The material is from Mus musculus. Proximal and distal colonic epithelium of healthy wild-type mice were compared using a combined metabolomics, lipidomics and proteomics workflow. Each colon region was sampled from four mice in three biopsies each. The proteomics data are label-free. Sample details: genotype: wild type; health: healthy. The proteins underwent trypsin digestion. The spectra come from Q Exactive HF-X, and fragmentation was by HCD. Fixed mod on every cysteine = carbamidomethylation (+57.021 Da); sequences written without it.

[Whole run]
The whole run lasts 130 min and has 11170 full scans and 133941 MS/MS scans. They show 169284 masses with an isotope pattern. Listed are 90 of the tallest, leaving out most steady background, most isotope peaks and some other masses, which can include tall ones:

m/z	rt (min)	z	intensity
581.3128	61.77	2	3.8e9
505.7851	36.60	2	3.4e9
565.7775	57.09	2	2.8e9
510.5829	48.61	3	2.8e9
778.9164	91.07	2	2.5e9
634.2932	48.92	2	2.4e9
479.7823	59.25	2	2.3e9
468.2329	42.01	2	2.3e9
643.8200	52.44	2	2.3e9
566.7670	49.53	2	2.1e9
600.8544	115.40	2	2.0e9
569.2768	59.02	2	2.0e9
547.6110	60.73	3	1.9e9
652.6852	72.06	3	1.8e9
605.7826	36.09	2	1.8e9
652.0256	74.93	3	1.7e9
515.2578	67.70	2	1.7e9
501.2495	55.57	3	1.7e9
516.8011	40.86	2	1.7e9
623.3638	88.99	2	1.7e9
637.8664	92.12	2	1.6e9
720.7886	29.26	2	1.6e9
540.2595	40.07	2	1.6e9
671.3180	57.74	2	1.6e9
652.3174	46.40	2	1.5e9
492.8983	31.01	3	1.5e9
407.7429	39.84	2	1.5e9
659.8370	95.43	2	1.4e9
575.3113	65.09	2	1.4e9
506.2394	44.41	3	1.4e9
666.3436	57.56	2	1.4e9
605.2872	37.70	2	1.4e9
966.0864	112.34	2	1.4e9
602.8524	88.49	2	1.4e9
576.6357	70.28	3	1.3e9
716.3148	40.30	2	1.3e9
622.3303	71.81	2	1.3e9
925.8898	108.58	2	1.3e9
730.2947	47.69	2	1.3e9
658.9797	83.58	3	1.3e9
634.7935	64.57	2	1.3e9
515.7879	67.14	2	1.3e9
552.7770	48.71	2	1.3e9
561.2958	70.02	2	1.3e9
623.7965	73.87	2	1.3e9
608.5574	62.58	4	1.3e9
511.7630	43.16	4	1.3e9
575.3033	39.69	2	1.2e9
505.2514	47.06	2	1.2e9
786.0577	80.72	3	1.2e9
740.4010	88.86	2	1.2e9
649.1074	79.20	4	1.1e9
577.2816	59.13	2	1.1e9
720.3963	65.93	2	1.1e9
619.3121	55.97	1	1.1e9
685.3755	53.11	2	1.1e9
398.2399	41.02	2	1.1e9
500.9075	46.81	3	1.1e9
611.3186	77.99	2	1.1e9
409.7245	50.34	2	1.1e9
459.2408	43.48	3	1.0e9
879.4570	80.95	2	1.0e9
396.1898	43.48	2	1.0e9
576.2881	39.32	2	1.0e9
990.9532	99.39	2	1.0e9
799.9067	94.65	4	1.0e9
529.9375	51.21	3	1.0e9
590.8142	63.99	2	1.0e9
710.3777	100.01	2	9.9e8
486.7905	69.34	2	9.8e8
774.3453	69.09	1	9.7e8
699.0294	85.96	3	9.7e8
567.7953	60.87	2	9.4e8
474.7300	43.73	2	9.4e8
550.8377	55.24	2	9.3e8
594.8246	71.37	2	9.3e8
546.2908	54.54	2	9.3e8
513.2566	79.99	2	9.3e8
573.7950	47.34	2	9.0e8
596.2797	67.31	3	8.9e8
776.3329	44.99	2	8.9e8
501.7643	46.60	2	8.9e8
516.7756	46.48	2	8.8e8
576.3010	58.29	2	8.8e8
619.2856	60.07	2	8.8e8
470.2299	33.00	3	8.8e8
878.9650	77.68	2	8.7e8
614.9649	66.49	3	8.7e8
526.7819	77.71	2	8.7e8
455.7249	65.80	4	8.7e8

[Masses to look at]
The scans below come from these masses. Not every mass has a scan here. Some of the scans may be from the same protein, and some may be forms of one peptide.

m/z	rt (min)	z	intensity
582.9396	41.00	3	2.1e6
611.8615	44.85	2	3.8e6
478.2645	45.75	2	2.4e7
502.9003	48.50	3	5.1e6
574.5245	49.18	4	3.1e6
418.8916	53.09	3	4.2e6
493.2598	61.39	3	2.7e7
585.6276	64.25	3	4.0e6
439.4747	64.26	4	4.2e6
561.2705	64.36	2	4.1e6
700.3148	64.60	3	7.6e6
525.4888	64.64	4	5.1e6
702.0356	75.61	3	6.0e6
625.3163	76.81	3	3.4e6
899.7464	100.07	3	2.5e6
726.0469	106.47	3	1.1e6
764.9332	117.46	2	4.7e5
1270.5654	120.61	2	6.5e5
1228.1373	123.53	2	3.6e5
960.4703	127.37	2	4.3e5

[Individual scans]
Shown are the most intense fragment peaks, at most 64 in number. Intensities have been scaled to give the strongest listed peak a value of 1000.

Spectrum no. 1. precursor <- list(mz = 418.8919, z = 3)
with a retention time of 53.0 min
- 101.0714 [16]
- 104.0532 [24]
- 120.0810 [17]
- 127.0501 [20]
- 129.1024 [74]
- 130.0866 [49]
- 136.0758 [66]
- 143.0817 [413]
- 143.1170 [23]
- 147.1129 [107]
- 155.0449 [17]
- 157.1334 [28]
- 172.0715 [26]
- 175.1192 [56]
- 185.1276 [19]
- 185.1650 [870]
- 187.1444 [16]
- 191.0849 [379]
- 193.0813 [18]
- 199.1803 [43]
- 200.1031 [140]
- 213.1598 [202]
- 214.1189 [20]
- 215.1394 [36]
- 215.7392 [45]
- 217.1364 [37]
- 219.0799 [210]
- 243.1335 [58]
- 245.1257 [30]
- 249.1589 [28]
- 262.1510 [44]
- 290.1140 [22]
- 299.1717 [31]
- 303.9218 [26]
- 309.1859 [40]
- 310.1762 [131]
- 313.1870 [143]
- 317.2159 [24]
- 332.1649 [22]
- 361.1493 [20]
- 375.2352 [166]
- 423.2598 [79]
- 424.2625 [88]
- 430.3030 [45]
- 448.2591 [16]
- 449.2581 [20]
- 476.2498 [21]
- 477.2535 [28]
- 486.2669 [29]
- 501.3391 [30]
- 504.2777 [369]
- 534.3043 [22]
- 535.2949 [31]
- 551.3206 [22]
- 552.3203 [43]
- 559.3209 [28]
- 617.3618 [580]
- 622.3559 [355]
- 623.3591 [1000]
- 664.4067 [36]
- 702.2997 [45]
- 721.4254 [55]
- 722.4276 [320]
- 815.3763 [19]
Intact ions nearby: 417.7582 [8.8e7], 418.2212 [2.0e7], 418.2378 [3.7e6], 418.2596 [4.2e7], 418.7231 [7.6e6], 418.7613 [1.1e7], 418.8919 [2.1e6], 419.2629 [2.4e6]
Peak identities:
mz,ion
175.1192,y1
702.2997,y5
815.3763,y6
199.1803,a2
Plausible peptides:
- ILAAALTECHR - 60%
Likely co-fragmented peptide: LVAQLYK [z=2] - y1 147.1129, b2 213.1598, y2 310.1762, y3 423.2598, y4 551.3206, y5 622.3559, y6 721.4254

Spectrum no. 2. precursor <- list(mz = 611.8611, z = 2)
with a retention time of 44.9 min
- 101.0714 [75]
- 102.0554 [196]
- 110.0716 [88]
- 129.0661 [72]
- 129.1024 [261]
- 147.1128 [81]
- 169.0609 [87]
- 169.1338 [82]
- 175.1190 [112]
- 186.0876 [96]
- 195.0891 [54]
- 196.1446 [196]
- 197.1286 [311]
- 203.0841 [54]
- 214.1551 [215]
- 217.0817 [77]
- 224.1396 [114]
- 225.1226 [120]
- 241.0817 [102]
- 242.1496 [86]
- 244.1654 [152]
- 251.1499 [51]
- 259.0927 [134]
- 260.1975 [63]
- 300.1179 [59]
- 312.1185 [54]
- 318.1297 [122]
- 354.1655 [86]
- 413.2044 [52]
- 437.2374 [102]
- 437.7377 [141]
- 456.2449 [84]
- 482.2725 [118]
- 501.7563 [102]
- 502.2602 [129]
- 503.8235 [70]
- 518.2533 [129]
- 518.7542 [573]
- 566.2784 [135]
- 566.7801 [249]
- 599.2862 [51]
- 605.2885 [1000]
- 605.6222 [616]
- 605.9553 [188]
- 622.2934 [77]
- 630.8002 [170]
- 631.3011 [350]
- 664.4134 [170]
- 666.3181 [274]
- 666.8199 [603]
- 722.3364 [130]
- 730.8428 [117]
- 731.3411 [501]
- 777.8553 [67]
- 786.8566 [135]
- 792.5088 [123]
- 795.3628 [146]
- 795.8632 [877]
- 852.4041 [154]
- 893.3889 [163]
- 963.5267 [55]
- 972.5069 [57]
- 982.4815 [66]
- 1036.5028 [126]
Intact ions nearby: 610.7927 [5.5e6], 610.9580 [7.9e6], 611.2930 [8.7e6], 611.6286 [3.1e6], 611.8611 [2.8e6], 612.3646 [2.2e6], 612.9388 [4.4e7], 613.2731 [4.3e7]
Peak identities:
mz,ion
147.1128,y1
260.1975,y2
664.4134,y6
792.5088,y7
503.8235,y9^2+
217.0817,b2
318.1297,b3
963.5267,b9
129.1024,y1-18
300.1179,b3-18
413.2044,b4-18
102.0554,imm E
110.0716,imm H
Plausible peptides:
- SETIKGPLHIK - 90%

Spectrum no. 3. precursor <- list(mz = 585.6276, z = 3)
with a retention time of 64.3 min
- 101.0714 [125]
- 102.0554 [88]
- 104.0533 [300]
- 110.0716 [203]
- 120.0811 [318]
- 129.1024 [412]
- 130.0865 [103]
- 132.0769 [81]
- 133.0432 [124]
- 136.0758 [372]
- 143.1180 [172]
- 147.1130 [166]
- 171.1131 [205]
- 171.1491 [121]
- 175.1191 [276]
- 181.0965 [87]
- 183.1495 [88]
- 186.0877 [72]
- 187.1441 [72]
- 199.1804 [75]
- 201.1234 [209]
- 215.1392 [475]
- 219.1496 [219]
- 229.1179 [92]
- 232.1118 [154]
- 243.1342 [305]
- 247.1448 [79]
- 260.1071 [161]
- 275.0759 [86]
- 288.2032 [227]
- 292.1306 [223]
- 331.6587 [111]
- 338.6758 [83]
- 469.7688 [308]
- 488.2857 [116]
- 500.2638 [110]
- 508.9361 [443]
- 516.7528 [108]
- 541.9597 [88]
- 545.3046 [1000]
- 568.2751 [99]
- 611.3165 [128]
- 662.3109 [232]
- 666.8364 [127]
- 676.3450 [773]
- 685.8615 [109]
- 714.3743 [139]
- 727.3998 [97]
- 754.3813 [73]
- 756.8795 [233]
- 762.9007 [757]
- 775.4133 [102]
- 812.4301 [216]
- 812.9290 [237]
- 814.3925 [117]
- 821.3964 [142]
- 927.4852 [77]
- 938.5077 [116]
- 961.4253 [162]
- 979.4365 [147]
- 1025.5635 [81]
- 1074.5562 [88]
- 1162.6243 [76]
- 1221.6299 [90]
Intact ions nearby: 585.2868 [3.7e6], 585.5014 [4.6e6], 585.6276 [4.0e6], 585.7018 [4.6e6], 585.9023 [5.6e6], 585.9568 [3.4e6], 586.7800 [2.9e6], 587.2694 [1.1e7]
Peak identities:
mz,ion
147.1130,y1
927.4852,y8
1074.5562,y9
1221.6299,y10
611.3165,y10^2+
756.8795,y12^2+
821.3964,y13^2+
243.1342,b2
129.1024,y1-18
130.0865,y1-17
201.1234,y4-17^2+
666.8364,y11-17^2+
215.1392,a2
101.0714,imm Q
102.0554,imm E
110.0716,imm H
120.0811,imm F
136.0758,imm Y
Plausible peptides:
- IEYQFFEDKHSAIK - 90%

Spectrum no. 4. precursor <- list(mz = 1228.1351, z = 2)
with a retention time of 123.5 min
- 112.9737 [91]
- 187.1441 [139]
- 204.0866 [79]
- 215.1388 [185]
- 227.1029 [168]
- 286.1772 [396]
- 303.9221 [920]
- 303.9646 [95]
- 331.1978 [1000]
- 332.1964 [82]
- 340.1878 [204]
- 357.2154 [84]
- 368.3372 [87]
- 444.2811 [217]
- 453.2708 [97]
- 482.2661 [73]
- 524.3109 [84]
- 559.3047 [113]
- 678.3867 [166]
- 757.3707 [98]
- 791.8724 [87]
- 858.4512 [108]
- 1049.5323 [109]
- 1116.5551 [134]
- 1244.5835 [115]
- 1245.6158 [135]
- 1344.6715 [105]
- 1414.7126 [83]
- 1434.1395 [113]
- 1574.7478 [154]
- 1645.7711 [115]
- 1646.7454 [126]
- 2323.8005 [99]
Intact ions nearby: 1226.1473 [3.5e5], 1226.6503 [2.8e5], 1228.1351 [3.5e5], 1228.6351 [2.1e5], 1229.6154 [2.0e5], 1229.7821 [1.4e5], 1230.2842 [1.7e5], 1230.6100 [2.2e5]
Peak identities:
mz,ion
331.1978,y3
444.2811,y4
559.3047,y5
1116.5551,y9
1414.7126,y12
1574.7478,y13
1645.7711,y14
1049.5323,y18^2+
215.1388,b2
286.1772,b3
357.2154,b4
678.3867,b7-18
187.1441,a2
227.1029,internal PE
340.1878,internal PEL
453.2708,internal PELL
524.3109,internal PELLA
Plausible peptides:
- TIAAPELLACAVQEEWLDIPSK via the M+1 peak - 90%

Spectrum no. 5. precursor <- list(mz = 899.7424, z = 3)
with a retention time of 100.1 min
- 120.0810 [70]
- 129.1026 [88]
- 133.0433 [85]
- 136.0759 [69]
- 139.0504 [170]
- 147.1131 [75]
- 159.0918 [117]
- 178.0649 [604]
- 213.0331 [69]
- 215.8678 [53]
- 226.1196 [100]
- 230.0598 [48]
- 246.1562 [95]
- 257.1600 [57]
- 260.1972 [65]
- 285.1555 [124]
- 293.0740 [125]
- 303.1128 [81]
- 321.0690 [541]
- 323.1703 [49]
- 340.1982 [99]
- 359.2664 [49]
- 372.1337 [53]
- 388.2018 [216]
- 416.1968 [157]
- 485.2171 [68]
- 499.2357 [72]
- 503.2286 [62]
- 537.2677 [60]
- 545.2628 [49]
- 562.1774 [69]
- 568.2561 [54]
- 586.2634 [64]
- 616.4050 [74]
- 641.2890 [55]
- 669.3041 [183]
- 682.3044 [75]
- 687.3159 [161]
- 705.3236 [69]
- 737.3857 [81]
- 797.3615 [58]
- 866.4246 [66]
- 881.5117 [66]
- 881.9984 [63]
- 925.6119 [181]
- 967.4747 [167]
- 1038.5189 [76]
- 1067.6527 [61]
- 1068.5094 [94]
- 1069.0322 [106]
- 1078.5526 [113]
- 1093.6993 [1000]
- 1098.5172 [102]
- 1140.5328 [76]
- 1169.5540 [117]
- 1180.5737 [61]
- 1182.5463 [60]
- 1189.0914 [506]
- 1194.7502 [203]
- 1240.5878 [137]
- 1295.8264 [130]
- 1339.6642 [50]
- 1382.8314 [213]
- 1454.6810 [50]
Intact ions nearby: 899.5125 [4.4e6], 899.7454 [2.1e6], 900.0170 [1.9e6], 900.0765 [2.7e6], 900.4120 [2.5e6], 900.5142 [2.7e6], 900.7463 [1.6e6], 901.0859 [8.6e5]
Peak identities:
mz,ion
147.1131,y1
537.2677,y4
737.3857,y6
866.4246,y7
967.4747,y8
1098.5172,y9
1169.5540,y10
1240.5878,y11
1339.6642,y12
1454.6810,y13
1189.0914,y22^2+
321.0690,b2
562.1774,b5
129.1026,y1-18
1180.5737,y22-17^2+
133.0433,a1
293.0740,a2
120.0810,imm F
Plausible peptides:
- CCPGSPDIDKLDVAAMTESLNFEK - 99%

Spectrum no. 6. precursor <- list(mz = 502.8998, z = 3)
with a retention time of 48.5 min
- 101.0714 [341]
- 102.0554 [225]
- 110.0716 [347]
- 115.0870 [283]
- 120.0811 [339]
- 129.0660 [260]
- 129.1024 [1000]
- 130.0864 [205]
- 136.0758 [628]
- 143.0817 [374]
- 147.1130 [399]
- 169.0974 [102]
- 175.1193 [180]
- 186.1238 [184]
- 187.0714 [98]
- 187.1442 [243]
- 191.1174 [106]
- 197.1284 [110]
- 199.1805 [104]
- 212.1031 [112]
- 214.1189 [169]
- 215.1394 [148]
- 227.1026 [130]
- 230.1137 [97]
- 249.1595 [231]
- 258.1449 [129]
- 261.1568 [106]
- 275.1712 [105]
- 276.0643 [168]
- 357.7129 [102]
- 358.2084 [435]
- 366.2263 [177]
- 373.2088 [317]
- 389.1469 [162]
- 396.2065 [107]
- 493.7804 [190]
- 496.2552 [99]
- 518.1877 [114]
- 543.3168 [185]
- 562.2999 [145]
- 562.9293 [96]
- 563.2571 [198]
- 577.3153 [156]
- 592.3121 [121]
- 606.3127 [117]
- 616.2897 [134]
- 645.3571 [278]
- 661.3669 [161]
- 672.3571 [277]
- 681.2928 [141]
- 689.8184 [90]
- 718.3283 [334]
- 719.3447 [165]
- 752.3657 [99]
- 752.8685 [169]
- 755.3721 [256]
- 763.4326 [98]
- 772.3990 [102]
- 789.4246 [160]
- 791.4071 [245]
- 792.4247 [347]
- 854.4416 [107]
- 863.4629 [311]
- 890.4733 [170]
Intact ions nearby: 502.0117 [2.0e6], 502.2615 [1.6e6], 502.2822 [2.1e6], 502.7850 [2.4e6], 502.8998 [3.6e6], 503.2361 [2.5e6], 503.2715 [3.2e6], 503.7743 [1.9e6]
Peak identities:
mz,ion
147.1130,y1
261.1568,y2
358.2084,y3
592.3121,y5
755.3721,y6
854.4416,y7
496.2552,y8^2+
689.8184,y11^2+
718.3283,y12^2+
129.0660,b2
129.1024,y1-18
130.0864,y1-17
616.2897,y10-18^2+
101.0714,a2
230.1137,a3
102.0554,imm E
110.0716,imm H
120.0811,imm F
136.0758,imm Y
Plausible peptides:
- AGEEEHVYSFPNK - 99%

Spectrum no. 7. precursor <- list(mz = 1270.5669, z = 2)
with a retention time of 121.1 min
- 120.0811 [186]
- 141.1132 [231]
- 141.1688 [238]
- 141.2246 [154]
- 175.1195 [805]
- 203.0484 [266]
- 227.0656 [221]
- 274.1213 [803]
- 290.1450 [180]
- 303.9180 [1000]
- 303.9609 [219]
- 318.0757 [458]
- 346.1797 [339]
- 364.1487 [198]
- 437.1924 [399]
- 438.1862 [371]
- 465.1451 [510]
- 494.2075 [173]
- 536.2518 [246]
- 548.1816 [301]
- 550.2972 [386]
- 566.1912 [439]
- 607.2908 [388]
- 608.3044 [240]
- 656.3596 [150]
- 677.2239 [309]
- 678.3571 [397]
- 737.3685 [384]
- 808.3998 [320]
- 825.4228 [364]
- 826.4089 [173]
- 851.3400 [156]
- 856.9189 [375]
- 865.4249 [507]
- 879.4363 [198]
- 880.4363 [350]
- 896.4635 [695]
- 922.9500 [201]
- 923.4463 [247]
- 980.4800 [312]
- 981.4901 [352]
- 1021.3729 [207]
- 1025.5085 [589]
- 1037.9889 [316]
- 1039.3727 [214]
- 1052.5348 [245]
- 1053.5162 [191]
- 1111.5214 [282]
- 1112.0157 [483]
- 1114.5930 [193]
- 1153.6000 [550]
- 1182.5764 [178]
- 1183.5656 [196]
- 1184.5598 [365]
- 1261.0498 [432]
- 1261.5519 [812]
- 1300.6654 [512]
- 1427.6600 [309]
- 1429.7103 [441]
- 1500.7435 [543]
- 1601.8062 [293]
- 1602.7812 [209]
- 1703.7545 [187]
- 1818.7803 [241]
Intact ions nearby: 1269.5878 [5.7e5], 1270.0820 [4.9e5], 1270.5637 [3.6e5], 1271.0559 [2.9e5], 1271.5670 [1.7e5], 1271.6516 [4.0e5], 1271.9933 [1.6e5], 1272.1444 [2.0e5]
Peak identities: no assignments
Plausible peptides: no reliable match

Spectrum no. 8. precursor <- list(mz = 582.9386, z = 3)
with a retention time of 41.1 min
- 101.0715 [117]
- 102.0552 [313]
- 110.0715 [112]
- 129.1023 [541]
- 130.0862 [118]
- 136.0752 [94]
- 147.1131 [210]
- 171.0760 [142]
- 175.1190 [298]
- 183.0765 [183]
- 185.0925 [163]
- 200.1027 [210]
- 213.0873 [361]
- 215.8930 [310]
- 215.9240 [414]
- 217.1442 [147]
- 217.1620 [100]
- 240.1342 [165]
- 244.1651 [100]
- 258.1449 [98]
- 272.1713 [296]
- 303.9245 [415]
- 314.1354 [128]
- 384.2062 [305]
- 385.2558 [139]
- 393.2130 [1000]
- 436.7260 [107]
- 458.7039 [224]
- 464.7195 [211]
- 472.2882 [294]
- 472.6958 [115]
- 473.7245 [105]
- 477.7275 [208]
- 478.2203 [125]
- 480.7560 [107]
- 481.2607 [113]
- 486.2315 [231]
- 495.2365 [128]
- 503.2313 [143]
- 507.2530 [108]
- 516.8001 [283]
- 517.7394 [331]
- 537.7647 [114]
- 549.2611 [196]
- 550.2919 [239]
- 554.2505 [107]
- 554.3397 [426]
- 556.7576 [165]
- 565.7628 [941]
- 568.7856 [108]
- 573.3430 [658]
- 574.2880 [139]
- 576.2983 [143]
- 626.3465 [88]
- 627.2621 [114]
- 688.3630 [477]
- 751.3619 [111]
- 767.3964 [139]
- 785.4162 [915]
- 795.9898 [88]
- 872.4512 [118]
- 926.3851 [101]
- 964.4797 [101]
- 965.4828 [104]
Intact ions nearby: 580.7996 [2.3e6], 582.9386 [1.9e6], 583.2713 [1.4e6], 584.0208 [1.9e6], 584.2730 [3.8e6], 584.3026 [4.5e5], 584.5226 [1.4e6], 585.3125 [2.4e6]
Peak identities:
mz,ion
175.1190,y1
272.1713,y2
385.2558,y3
472.2882,y4
688.3630,y6
785.4162,y7
393.2130,y7^2+
872.4512,y8
436.7260,y8^2+
258.1449,b2
384.2062,y7-18^2+
240.1342,b2-18
185.0925,b3-18^2+
627.2621,b5-18
314.1354,b5-18^2+
472.6958,b8-18^2+
102.0552,a1
Plausible peptides:
- EKEEEETSPDTSIPR - 99%

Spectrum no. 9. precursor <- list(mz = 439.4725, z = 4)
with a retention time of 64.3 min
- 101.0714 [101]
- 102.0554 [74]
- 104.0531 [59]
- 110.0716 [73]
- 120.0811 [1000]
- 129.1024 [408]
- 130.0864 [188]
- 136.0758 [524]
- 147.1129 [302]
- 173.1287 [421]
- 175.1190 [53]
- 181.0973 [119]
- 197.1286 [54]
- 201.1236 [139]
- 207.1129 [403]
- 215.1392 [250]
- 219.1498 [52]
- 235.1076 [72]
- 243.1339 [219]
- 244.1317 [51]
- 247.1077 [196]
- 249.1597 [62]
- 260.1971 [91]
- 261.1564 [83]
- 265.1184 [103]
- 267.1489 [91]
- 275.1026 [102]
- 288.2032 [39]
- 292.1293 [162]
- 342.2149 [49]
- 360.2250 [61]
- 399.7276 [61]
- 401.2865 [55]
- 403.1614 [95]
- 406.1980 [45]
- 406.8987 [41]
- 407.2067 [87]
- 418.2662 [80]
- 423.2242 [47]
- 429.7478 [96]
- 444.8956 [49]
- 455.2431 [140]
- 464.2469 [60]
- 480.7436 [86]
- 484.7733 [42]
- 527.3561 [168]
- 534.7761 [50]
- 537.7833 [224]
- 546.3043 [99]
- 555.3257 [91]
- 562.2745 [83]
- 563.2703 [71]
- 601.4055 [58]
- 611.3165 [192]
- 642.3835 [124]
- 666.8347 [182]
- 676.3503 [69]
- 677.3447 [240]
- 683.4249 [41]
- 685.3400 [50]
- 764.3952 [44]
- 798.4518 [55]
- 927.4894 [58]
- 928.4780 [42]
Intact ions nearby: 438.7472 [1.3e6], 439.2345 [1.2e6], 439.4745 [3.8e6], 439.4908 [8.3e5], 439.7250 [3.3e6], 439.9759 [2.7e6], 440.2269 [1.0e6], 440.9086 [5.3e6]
Same neutral mass as scan 3, at another charge and at about the same time. Shared peaks include that scan's b2, y1, y8 and y10^2+.
Peak identities:
mz,ion
147.1129,y1
260.1971,y2
418.2662,y4
555.3257,y5
683.4249,y6
342.2149,y6^2+
798.4518,y7
399.7276,y7^2+
927.4894,y8
464.2469,y8^2+
537.7833,y9^2+
611.3165,y10^2+
243.1339,b2
406.1980,b3
129.1024,y1-18
130.0864,y1-17
201.1236,y4-17^2+
455.2431,y8-18^2+
666.8347,y11-17^2+
215.1392,a2
244.1317,internal DK
292.1293,internal YQ
101.0714,imm Q
102.0554,imm E
110.0716,imm H
120.0811,imm F
136.0758,imm Y
Plausible peptides:
- IEYQFFEDKHSAIK - 99%

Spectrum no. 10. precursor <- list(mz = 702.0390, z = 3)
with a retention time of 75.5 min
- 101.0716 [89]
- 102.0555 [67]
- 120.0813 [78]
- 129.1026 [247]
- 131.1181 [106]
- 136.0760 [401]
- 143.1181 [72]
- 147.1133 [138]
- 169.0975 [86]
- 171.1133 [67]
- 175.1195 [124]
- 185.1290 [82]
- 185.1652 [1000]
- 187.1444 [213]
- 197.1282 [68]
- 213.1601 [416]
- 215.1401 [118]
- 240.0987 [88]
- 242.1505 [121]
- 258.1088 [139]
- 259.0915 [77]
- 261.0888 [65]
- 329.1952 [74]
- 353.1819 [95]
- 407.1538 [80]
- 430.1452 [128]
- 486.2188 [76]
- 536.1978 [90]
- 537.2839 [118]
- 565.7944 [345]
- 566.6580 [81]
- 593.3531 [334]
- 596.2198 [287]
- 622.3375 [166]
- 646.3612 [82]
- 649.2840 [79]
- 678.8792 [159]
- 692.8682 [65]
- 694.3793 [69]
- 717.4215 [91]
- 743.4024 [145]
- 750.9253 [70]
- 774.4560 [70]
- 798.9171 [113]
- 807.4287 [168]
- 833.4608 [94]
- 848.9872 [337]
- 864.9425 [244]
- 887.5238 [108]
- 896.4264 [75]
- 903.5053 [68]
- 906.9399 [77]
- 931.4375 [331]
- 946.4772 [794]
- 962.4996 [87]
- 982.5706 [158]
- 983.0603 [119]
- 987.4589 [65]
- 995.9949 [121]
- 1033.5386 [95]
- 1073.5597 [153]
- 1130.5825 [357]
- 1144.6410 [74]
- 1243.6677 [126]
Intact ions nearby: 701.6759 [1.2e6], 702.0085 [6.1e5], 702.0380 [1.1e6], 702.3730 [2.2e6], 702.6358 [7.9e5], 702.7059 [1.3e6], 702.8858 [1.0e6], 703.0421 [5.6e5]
Peak identities:
mz,ion
175.1195,y1
774.4560,y7
1073.5597,y10
537.2839,y10^2+
1130.5825,y11
565.7944,y11^2+
1243.6677,y12
622.3375,y12^2+
678.8792,y13^2+
743.4024,y14^2+
807.4287,y15^2+
864.9425,y16^2+
946.4772,y17^2+
213.1601,b2
798.9171,y15-17^2+
185.1652,a2
143.1181,internal LG-28
171.1133,internal LG
185.1290,internal AL
240.0987,internal QE-18
258.1088,internal QE
407.1538,internal YDQ
486.2188,internal DQEL
536.1978,internal YDQE
101.0716,imm Q
102.0555,imm E
136.0760,imm Y
Plausible peptides:
- LVYDQELLGPSDKSEAALR - 99%

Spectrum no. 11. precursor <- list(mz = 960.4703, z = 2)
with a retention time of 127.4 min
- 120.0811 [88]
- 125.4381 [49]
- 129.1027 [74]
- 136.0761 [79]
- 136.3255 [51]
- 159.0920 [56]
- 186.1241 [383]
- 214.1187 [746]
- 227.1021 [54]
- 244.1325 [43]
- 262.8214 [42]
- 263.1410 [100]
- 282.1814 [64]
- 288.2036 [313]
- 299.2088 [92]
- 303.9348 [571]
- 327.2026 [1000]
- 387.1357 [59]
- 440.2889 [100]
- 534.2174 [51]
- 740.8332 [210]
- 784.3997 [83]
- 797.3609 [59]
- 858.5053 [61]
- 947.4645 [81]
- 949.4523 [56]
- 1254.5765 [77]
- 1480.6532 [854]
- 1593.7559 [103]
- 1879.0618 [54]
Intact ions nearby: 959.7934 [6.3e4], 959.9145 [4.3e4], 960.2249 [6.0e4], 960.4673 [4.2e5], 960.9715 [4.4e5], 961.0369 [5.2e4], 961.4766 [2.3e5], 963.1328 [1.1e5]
Peak identities:
mz,ion
288.2036,y2
784.3997,y6
947.4645,y7
1254.5765,y9
1480.6532,y11
740.8332,y11^2+
1593.7559,y12
214.1187,b2
327.2026,b3
440.2889,b4
186.1241,a2
299.2088,a3
227.1021,internal PE
387.1357,internal PEC
120.0811,imm F
136.0761,imm Y
Plausible peptides:
- NVLLPECFYSFFDLR - 99%

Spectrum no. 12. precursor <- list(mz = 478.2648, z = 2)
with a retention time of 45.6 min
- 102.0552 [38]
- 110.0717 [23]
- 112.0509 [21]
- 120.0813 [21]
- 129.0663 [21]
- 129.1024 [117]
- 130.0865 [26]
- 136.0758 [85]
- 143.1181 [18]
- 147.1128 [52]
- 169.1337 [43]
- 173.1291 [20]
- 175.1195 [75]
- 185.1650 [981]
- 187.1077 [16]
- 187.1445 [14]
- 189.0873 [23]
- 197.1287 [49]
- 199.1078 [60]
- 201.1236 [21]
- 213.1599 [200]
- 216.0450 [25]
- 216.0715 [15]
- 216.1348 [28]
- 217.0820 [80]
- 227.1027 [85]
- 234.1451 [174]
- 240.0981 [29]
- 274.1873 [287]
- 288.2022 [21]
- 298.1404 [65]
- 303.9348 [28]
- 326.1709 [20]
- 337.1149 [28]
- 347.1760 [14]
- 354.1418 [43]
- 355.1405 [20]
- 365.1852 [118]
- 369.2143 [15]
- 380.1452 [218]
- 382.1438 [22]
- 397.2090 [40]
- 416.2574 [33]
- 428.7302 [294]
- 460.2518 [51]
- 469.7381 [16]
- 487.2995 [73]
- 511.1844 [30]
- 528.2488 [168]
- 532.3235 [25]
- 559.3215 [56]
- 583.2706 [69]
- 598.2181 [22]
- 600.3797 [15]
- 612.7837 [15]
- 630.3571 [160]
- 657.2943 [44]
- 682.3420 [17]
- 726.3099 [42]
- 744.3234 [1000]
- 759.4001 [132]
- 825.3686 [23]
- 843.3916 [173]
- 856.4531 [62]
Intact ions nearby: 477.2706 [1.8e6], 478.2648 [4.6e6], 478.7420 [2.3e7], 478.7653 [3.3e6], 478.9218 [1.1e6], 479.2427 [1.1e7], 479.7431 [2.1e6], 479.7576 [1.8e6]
Peak identities:
mz,ion
175.1195,y1
274.1873,y2
460.2518,y4
559.3215,y5
630.3571,y6
759.4001,y7
856.4531,y8
428.7302,y8^2+
197.1287,b2
326.1709,b3
397.2090,b4
682.3420,b7
169.1337,a2
369.2143,a4
298.1404,internal PEA
583.2706,internal PEAVAD
102.0552,imm E
Plausible peptides:
- VPEAVADVR - 99%
Likely co-fragmented peptide: LVSEYMSK [z=2] - y1 147.1128, b2 213.1599, y2 234.1451, y3 365.1852, y4 528.2488, y5 657.2943, y6 744.3234, y7 843.3916

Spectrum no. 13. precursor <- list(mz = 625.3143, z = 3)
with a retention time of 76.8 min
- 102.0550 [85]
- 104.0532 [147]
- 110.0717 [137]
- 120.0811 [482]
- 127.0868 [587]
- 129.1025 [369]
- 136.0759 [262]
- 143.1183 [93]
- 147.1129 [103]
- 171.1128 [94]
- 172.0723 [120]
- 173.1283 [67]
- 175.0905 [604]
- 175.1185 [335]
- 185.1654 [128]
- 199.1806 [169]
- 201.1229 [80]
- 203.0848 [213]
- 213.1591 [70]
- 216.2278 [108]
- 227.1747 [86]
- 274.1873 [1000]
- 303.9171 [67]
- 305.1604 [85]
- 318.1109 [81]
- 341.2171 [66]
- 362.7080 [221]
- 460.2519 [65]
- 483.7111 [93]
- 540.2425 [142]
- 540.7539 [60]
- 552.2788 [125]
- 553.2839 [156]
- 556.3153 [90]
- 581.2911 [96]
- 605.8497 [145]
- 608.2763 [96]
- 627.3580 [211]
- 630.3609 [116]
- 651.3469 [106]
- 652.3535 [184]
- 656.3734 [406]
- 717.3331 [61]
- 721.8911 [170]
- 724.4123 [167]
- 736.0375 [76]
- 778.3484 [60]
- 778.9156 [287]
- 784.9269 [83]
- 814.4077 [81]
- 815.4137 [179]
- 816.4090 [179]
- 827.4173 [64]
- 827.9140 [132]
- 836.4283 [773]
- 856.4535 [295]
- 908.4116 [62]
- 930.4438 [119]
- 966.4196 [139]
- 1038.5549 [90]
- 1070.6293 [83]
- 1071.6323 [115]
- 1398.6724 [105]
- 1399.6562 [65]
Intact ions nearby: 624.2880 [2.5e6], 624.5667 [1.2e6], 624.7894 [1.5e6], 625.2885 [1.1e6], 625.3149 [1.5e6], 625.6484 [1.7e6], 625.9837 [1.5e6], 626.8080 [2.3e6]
Compared with scan 12, this peptide measures about 918.41 Da heavier. Recurring here: scan 12's y1, y2, y4, y6 and y8.
Peak identities:
mz,ion
175.1185,y1
274.1873,y2
460.2519,y4
630.3609,y6
856.4535,y8
556.3153,y10^2+
605.8497,y11^2+
656.3734,y12^2+
721.8911,y13^2+
778.9156,y14^2+
836.4283,y15^2+
203.0848,b2
318.1109,b3
827.4173,y15-18^2+
827.9140,y15-17^2+
175.0905,a2
143.1183,internal AV-28
171.1128,internal AV
173.1283,internal TV-28
201.1229,internal TV
102.0550,imm E
104.0532,imm M
Plausible peptides:
- AMDNMTVRVPEAVADVR - 99%

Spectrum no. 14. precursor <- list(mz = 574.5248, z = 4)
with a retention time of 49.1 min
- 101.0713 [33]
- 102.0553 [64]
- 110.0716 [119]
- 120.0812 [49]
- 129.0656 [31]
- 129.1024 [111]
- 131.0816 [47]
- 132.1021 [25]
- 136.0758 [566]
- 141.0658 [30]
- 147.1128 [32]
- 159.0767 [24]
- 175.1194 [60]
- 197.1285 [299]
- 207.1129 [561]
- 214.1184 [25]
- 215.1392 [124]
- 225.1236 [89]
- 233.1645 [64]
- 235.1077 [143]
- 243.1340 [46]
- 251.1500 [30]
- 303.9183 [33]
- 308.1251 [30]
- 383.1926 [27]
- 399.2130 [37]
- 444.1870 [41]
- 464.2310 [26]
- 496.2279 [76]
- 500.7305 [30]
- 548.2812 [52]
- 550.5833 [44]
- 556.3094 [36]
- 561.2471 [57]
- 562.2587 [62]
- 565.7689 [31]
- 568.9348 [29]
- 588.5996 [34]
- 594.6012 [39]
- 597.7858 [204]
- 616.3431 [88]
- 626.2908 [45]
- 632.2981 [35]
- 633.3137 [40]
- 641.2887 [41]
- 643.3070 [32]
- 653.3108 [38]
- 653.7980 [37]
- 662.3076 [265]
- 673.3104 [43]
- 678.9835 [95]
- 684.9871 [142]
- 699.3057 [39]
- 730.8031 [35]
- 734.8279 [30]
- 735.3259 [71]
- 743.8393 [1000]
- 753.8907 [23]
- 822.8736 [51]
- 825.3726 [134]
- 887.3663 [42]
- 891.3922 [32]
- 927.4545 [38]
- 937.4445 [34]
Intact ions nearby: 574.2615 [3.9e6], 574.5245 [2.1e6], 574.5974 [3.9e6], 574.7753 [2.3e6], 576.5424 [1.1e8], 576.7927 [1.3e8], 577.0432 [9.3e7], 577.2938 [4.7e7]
Peak identities:
mz,ion
132.1021,y1
927.4545,y8
464.2310,y8^2+
643.3070,y11^2+
822.8736,y14^2+
594.6012,y15^3+
632.2981,y16^3+
684.9871,y18^3+
243.1340,b2
678.9835,b18^3+
225.1236,b2-18
383.1926,b4-18
102.0553,a1
215.1392,a2
101.0713,imm Q
110.0716,imm H
Plausible peptides:
- ELGTLHTEETQEGSQKHEEL - 90%

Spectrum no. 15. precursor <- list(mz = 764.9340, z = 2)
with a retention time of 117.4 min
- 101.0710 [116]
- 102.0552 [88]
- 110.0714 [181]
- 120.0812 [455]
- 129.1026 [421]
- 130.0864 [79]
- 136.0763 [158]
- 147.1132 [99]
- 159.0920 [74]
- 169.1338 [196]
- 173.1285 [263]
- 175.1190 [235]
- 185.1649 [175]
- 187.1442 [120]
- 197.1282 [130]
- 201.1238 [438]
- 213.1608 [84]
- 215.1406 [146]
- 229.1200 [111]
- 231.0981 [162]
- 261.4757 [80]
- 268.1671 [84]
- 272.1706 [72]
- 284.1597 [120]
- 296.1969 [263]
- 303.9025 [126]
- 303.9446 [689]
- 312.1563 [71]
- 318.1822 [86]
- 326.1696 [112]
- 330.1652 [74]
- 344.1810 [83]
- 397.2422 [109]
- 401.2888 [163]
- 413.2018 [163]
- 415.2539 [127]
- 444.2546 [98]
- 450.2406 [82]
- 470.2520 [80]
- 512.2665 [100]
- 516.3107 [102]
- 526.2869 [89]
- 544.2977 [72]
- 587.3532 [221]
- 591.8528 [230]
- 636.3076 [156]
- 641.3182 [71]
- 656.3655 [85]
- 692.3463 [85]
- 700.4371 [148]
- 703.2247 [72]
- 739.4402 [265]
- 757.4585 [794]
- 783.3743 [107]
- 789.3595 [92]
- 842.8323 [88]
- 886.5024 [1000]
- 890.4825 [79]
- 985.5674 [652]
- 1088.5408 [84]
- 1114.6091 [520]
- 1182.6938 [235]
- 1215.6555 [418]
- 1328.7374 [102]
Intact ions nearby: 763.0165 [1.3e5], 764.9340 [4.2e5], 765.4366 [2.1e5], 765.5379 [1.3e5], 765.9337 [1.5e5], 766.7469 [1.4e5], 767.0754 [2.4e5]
Peak identities:
mz,ion
175.1190,y1
401.2888,y3
516.3107,y4
587.3532,y5
700.4371,y6
757.4585,y7
886.5024,y8
985.5674,y9
1114.6091,y10
1215.6555,y11
1328.7374,y12
201.1238,b2
415.2539,b4
544.2977,b5
739.4402,y7-18
656.3655,y12-17^2+
296.1969,b3-18
397.2422,b4-18
526.2869,b5-18
173.1285,a2
187.1442,internal LT-28
197.1282,internal LT-18
215.1406,internal LT
229.1200,internal EV
231.0981,internal TE
312.1563,internal TEV-18
326.1696,internal LTE-18
330.1652,internal TEV
344.1810,internal LTE
102.0552,imm E
Plausible peptides:
- LSLTEVEGLADLIR - 99%

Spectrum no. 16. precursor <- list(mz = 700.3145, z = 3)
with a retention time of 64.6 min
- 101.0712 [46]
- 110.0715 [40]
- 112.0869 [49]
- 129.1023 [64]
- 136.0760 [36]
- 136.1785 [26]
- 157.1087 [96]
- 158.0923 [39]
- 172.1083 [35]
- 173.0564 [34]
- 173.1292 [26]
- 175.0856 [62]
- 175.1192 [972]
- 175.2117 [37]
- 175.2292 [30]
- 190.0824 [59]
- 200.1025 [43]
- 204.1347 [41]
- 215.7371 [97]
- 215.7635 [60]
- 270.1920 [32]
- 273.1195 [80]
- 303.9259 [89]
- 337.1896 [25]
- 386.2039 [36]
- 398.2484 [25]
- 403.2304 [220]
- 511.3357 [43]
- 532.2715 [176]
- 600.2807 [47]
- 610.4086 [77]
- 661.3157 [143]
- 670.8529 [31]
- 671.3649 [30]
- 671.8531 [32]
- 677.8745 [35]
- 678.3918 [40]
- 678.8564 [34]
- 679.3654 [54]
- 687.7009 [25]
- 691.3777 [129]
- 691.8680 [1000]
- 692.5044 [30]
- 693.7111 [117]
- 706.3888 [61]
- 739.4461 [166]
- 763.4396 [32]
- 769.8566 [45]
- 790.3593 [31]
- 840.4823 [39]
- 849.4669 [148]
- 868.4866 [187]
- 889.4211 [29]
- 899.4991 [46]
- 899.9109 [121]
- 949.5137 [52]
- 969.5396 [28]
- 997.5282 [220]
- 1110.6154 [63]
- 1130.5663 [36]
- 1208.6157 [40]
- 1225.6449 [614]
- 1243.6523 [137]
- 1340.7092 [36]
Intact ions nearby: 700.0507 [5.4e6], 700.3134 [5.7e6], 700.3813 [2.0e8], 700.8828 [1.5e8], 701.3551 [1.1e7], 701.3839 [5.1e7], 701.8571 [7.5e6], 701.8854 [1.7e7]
Peak identities:
mz,ion
175.1192,y1
706.3888,y6
769.8566,y12^2+
899.9109,y14^2+
600.2807,y14^3+
173.0564,b2
157.1087,y1-18
158.0923,y1-17
273.1195,a3
101.0712,imm Q
110.0715,imm H
112.0869,imm R-17
136.0760,imm Y
Plausible peptides:
- DGQPYCEKDYHSLFSPR - 90%
Likely co-fragmented peptide: RIQLVEEELDR [z=2] - b2 270.1920, b3 398.2484, y3 403.2304, b4 511.3357, y4 532.2715, b5 610.4086, y5 661.3157, b6 739.4461, y6 790.3593, b7 868.4866, y7 889.4211, b8 997.5282, b9 1110.6154, y9 1130.5663, b10 1225.6449, y10 1243.6523

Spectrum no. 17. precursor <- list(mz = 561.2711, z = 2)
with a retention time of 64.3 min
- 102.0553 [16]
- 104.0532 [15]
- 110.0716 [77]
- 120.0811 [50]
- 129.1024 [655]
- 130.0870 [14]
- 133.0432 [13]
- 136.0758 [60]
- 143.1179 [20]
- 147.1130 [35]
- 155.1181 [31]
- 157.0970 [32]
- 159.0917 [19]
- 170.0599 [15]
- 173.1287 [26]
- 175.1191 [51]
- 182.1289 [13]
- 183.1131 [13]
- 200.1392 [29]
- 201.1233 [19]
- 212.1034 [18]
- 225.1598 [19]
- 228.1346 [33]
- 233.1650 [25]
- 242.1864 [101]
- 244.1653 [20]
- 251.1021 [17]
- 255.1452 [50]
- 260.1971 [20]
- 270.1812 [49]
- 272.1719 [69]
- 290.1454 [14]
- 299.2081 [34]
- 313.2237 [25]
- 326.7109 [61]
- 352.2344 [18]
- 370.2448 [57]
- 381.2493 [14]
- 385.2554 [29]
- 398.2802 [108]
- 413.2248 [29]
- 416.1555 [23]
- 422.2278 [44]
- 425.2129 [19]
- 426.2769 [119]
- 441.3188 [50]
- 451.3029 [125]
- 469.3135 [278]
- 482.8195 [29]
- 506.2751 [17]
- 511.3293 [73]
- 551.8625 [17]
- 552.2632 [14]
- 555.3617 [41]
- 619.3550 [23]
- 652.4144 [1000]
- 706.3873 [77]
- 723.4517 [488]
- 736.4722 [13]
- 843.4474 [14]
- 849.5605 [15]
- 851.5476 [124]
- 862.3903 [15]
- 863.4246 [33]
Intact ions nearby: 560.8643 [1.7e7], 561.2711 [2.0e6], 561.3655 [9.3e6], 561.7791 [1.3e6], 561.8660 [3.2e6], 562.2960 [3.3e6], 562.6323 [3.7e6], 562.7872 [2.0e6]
Peak identities:
mz,ion
175.1191,y1
272.1719,y2
506.2751,y4
619.3550,y5
706.3873,y6
843.4474,y7
422.2278,y7^2+
416.1555,b3
255.1452,y2-17
413.2248,y7-18^2+
251.1021,a2
552.2632,precursor-18^2+
110.0716,imm H
120.0811,imm F
136.0758,imm Y
Plausible peptides:
- DYHSLFSPR - 90%
Likely co-fragmented peptide: VGLKAPGIIPR [z=2] - b2 157.0970, b3 270.1812, y3 385.2554, b5 469.3135, y5 555.3617, y6 652.4144, y7 723.4517, b8 736.4722, b9 849.5605, y8 851.5476

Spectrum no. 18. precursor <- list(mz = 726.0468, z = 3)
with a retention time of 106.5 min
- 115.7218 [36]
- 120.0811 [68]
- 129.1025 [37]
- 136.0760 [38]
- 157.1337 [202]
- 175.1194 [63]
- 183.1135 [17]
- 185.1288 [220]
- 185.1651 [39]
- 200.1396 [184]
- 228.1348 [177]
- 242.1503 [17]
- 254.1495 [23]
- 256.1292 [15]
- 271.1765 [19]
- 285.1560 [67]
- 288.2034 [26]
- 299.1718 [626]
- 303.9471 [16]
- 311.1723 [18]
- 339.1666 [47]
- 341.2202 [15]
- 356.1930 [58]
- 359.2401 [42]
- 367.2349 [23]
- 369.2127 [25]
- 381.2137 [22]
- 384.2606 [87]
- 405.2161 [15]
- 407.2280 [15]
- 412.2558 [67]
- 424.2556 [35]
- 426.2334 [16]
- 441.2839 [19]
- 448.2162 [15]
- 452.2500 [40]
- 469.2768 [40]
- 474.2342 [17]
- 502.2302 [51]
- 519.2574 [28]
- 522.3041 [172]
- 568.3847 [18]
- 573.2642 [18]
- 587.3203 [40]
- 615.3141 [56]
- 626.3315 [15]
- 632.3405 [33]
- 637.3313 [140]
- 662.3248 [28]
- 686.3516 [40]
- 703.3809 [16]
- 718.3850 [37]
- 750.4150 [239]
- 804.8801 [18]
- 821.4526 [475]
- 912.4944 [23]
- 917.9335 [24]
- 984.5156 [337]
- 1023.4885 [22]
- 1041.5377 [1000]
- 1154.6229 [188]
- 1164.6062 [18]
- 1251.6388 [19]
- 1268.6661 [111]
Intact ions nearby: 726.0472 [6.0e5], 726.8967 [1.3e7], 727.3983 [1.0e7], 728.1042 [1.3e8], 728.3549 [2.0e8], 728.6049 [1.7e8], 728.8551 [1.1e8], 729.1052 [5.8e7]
Peak identities:
mz,ion
912.4944,y7
804.8801,y12^2+
568.3847,b5
129.1025,y1-18
200.1396,y3-17^2+
120.0811,imm F
136.0760,imm Y
Plausible peptides:
- KNVLLPECFYSFFDLRK - 60%
Likely co-fragmented peptide: ALNLGYALDYALR [z=2] - y1 175.1194, b2 185.1288, y2 288.2034, b3 299.1718, y3 359.2401, b4 412.2558, b5 469.2768, y4 522.3041, b6 632.3405, y5 637.3313, b7 703.3809, y6 750.4150, y7 821.4526, y8 984.5156, y9 1041.5377, y10 1154.6229, y11 1268.6661

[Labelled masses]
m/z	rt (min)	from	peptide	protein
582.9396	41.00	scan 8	EKEEEETSPDTSIPR	Arhgef5
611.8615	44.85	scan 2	SETIKGPLHIK	Iba57
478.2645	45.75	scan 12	VPEAVADVR	Fdx1
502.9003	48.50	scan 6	AGEEEHVYSFPNK	Pxn
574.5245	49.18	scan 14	ELGTLHTEETQEGSQKHEEL	Uggt1
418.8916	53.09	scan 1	ILAAALTECHR (uncertain)	Rangap1, if the peptide is right
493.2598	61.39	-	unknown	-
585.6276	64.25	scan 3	IEYQFFEDKHSAIK	Uggt1
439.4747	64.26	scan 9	IEYQFFEDKHSAIK	Uggt1
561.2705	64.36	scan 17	DYHSLFSPR	Pxn
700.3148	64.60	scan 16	DGQPYCEKDYHSLFSPR	Pxn
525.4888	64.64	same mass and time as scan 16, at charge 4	DGQPYCEKDYHSLFSPR	Pxn
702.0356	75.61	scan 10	LVYDQELLGPSDKSEAALR	Micos13
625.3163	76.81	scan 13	AMDNMTVRVPEAVADVR	Fdx1
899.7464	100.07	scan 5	CCPGSPDIDKLDVAAMTESLNFEK	Esrp1
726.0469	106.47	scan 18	KNVLLPECFYSFFDLRK (uncertain)	Esrp1, if the peptide is right
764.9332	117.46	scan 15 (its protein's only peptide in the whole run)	LSLTEVEGLADLIR	Gtpbp3 (rests on one peptide)
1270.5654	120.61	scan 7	unknown	-
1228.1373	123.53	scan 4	TIAAPELLACAVQEEWLDIPSK via the M+1 peak	Arhgef5
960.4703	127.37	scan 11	NVLLPECFYSFFDLR	Esrp1

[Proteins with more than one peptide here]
- Scans 3, 9 and 14: 2 peptides of UDP-glucose:glycoprotein glucosyltransferase 1 (Uggt1, Q6P5E4). These scans cover residues 964-977 and 1532-1551 of its 1551 residues.
- Scans 4 and 8: 2 peptides of Rho guanine nucleotide exchange factor 5 (Arhgef5, E9Q7D5). These scans cover residues 118-139 and 162-176 of its 1581 residues.
- Scans 5 and 11: 2 peptides of Epithelial splicing regulatory protein 1 (Esrp1, Q3US41). These scans cover residues 126-140 and 146-169 of its 680 residues. Scan 18 may belong here too.
- Scans 6, 16 and 17: 3 peptides of Paxillin (Pxn, Q8VI36). These scans cover residues 111-123 and 400-416 of its 591 residues.
- Scans 12 and 13: 2 peptides of Adrenodoxin, mitochondrial (Fdx1, P46656). These scans cover residues 163-179 of its 188 residues.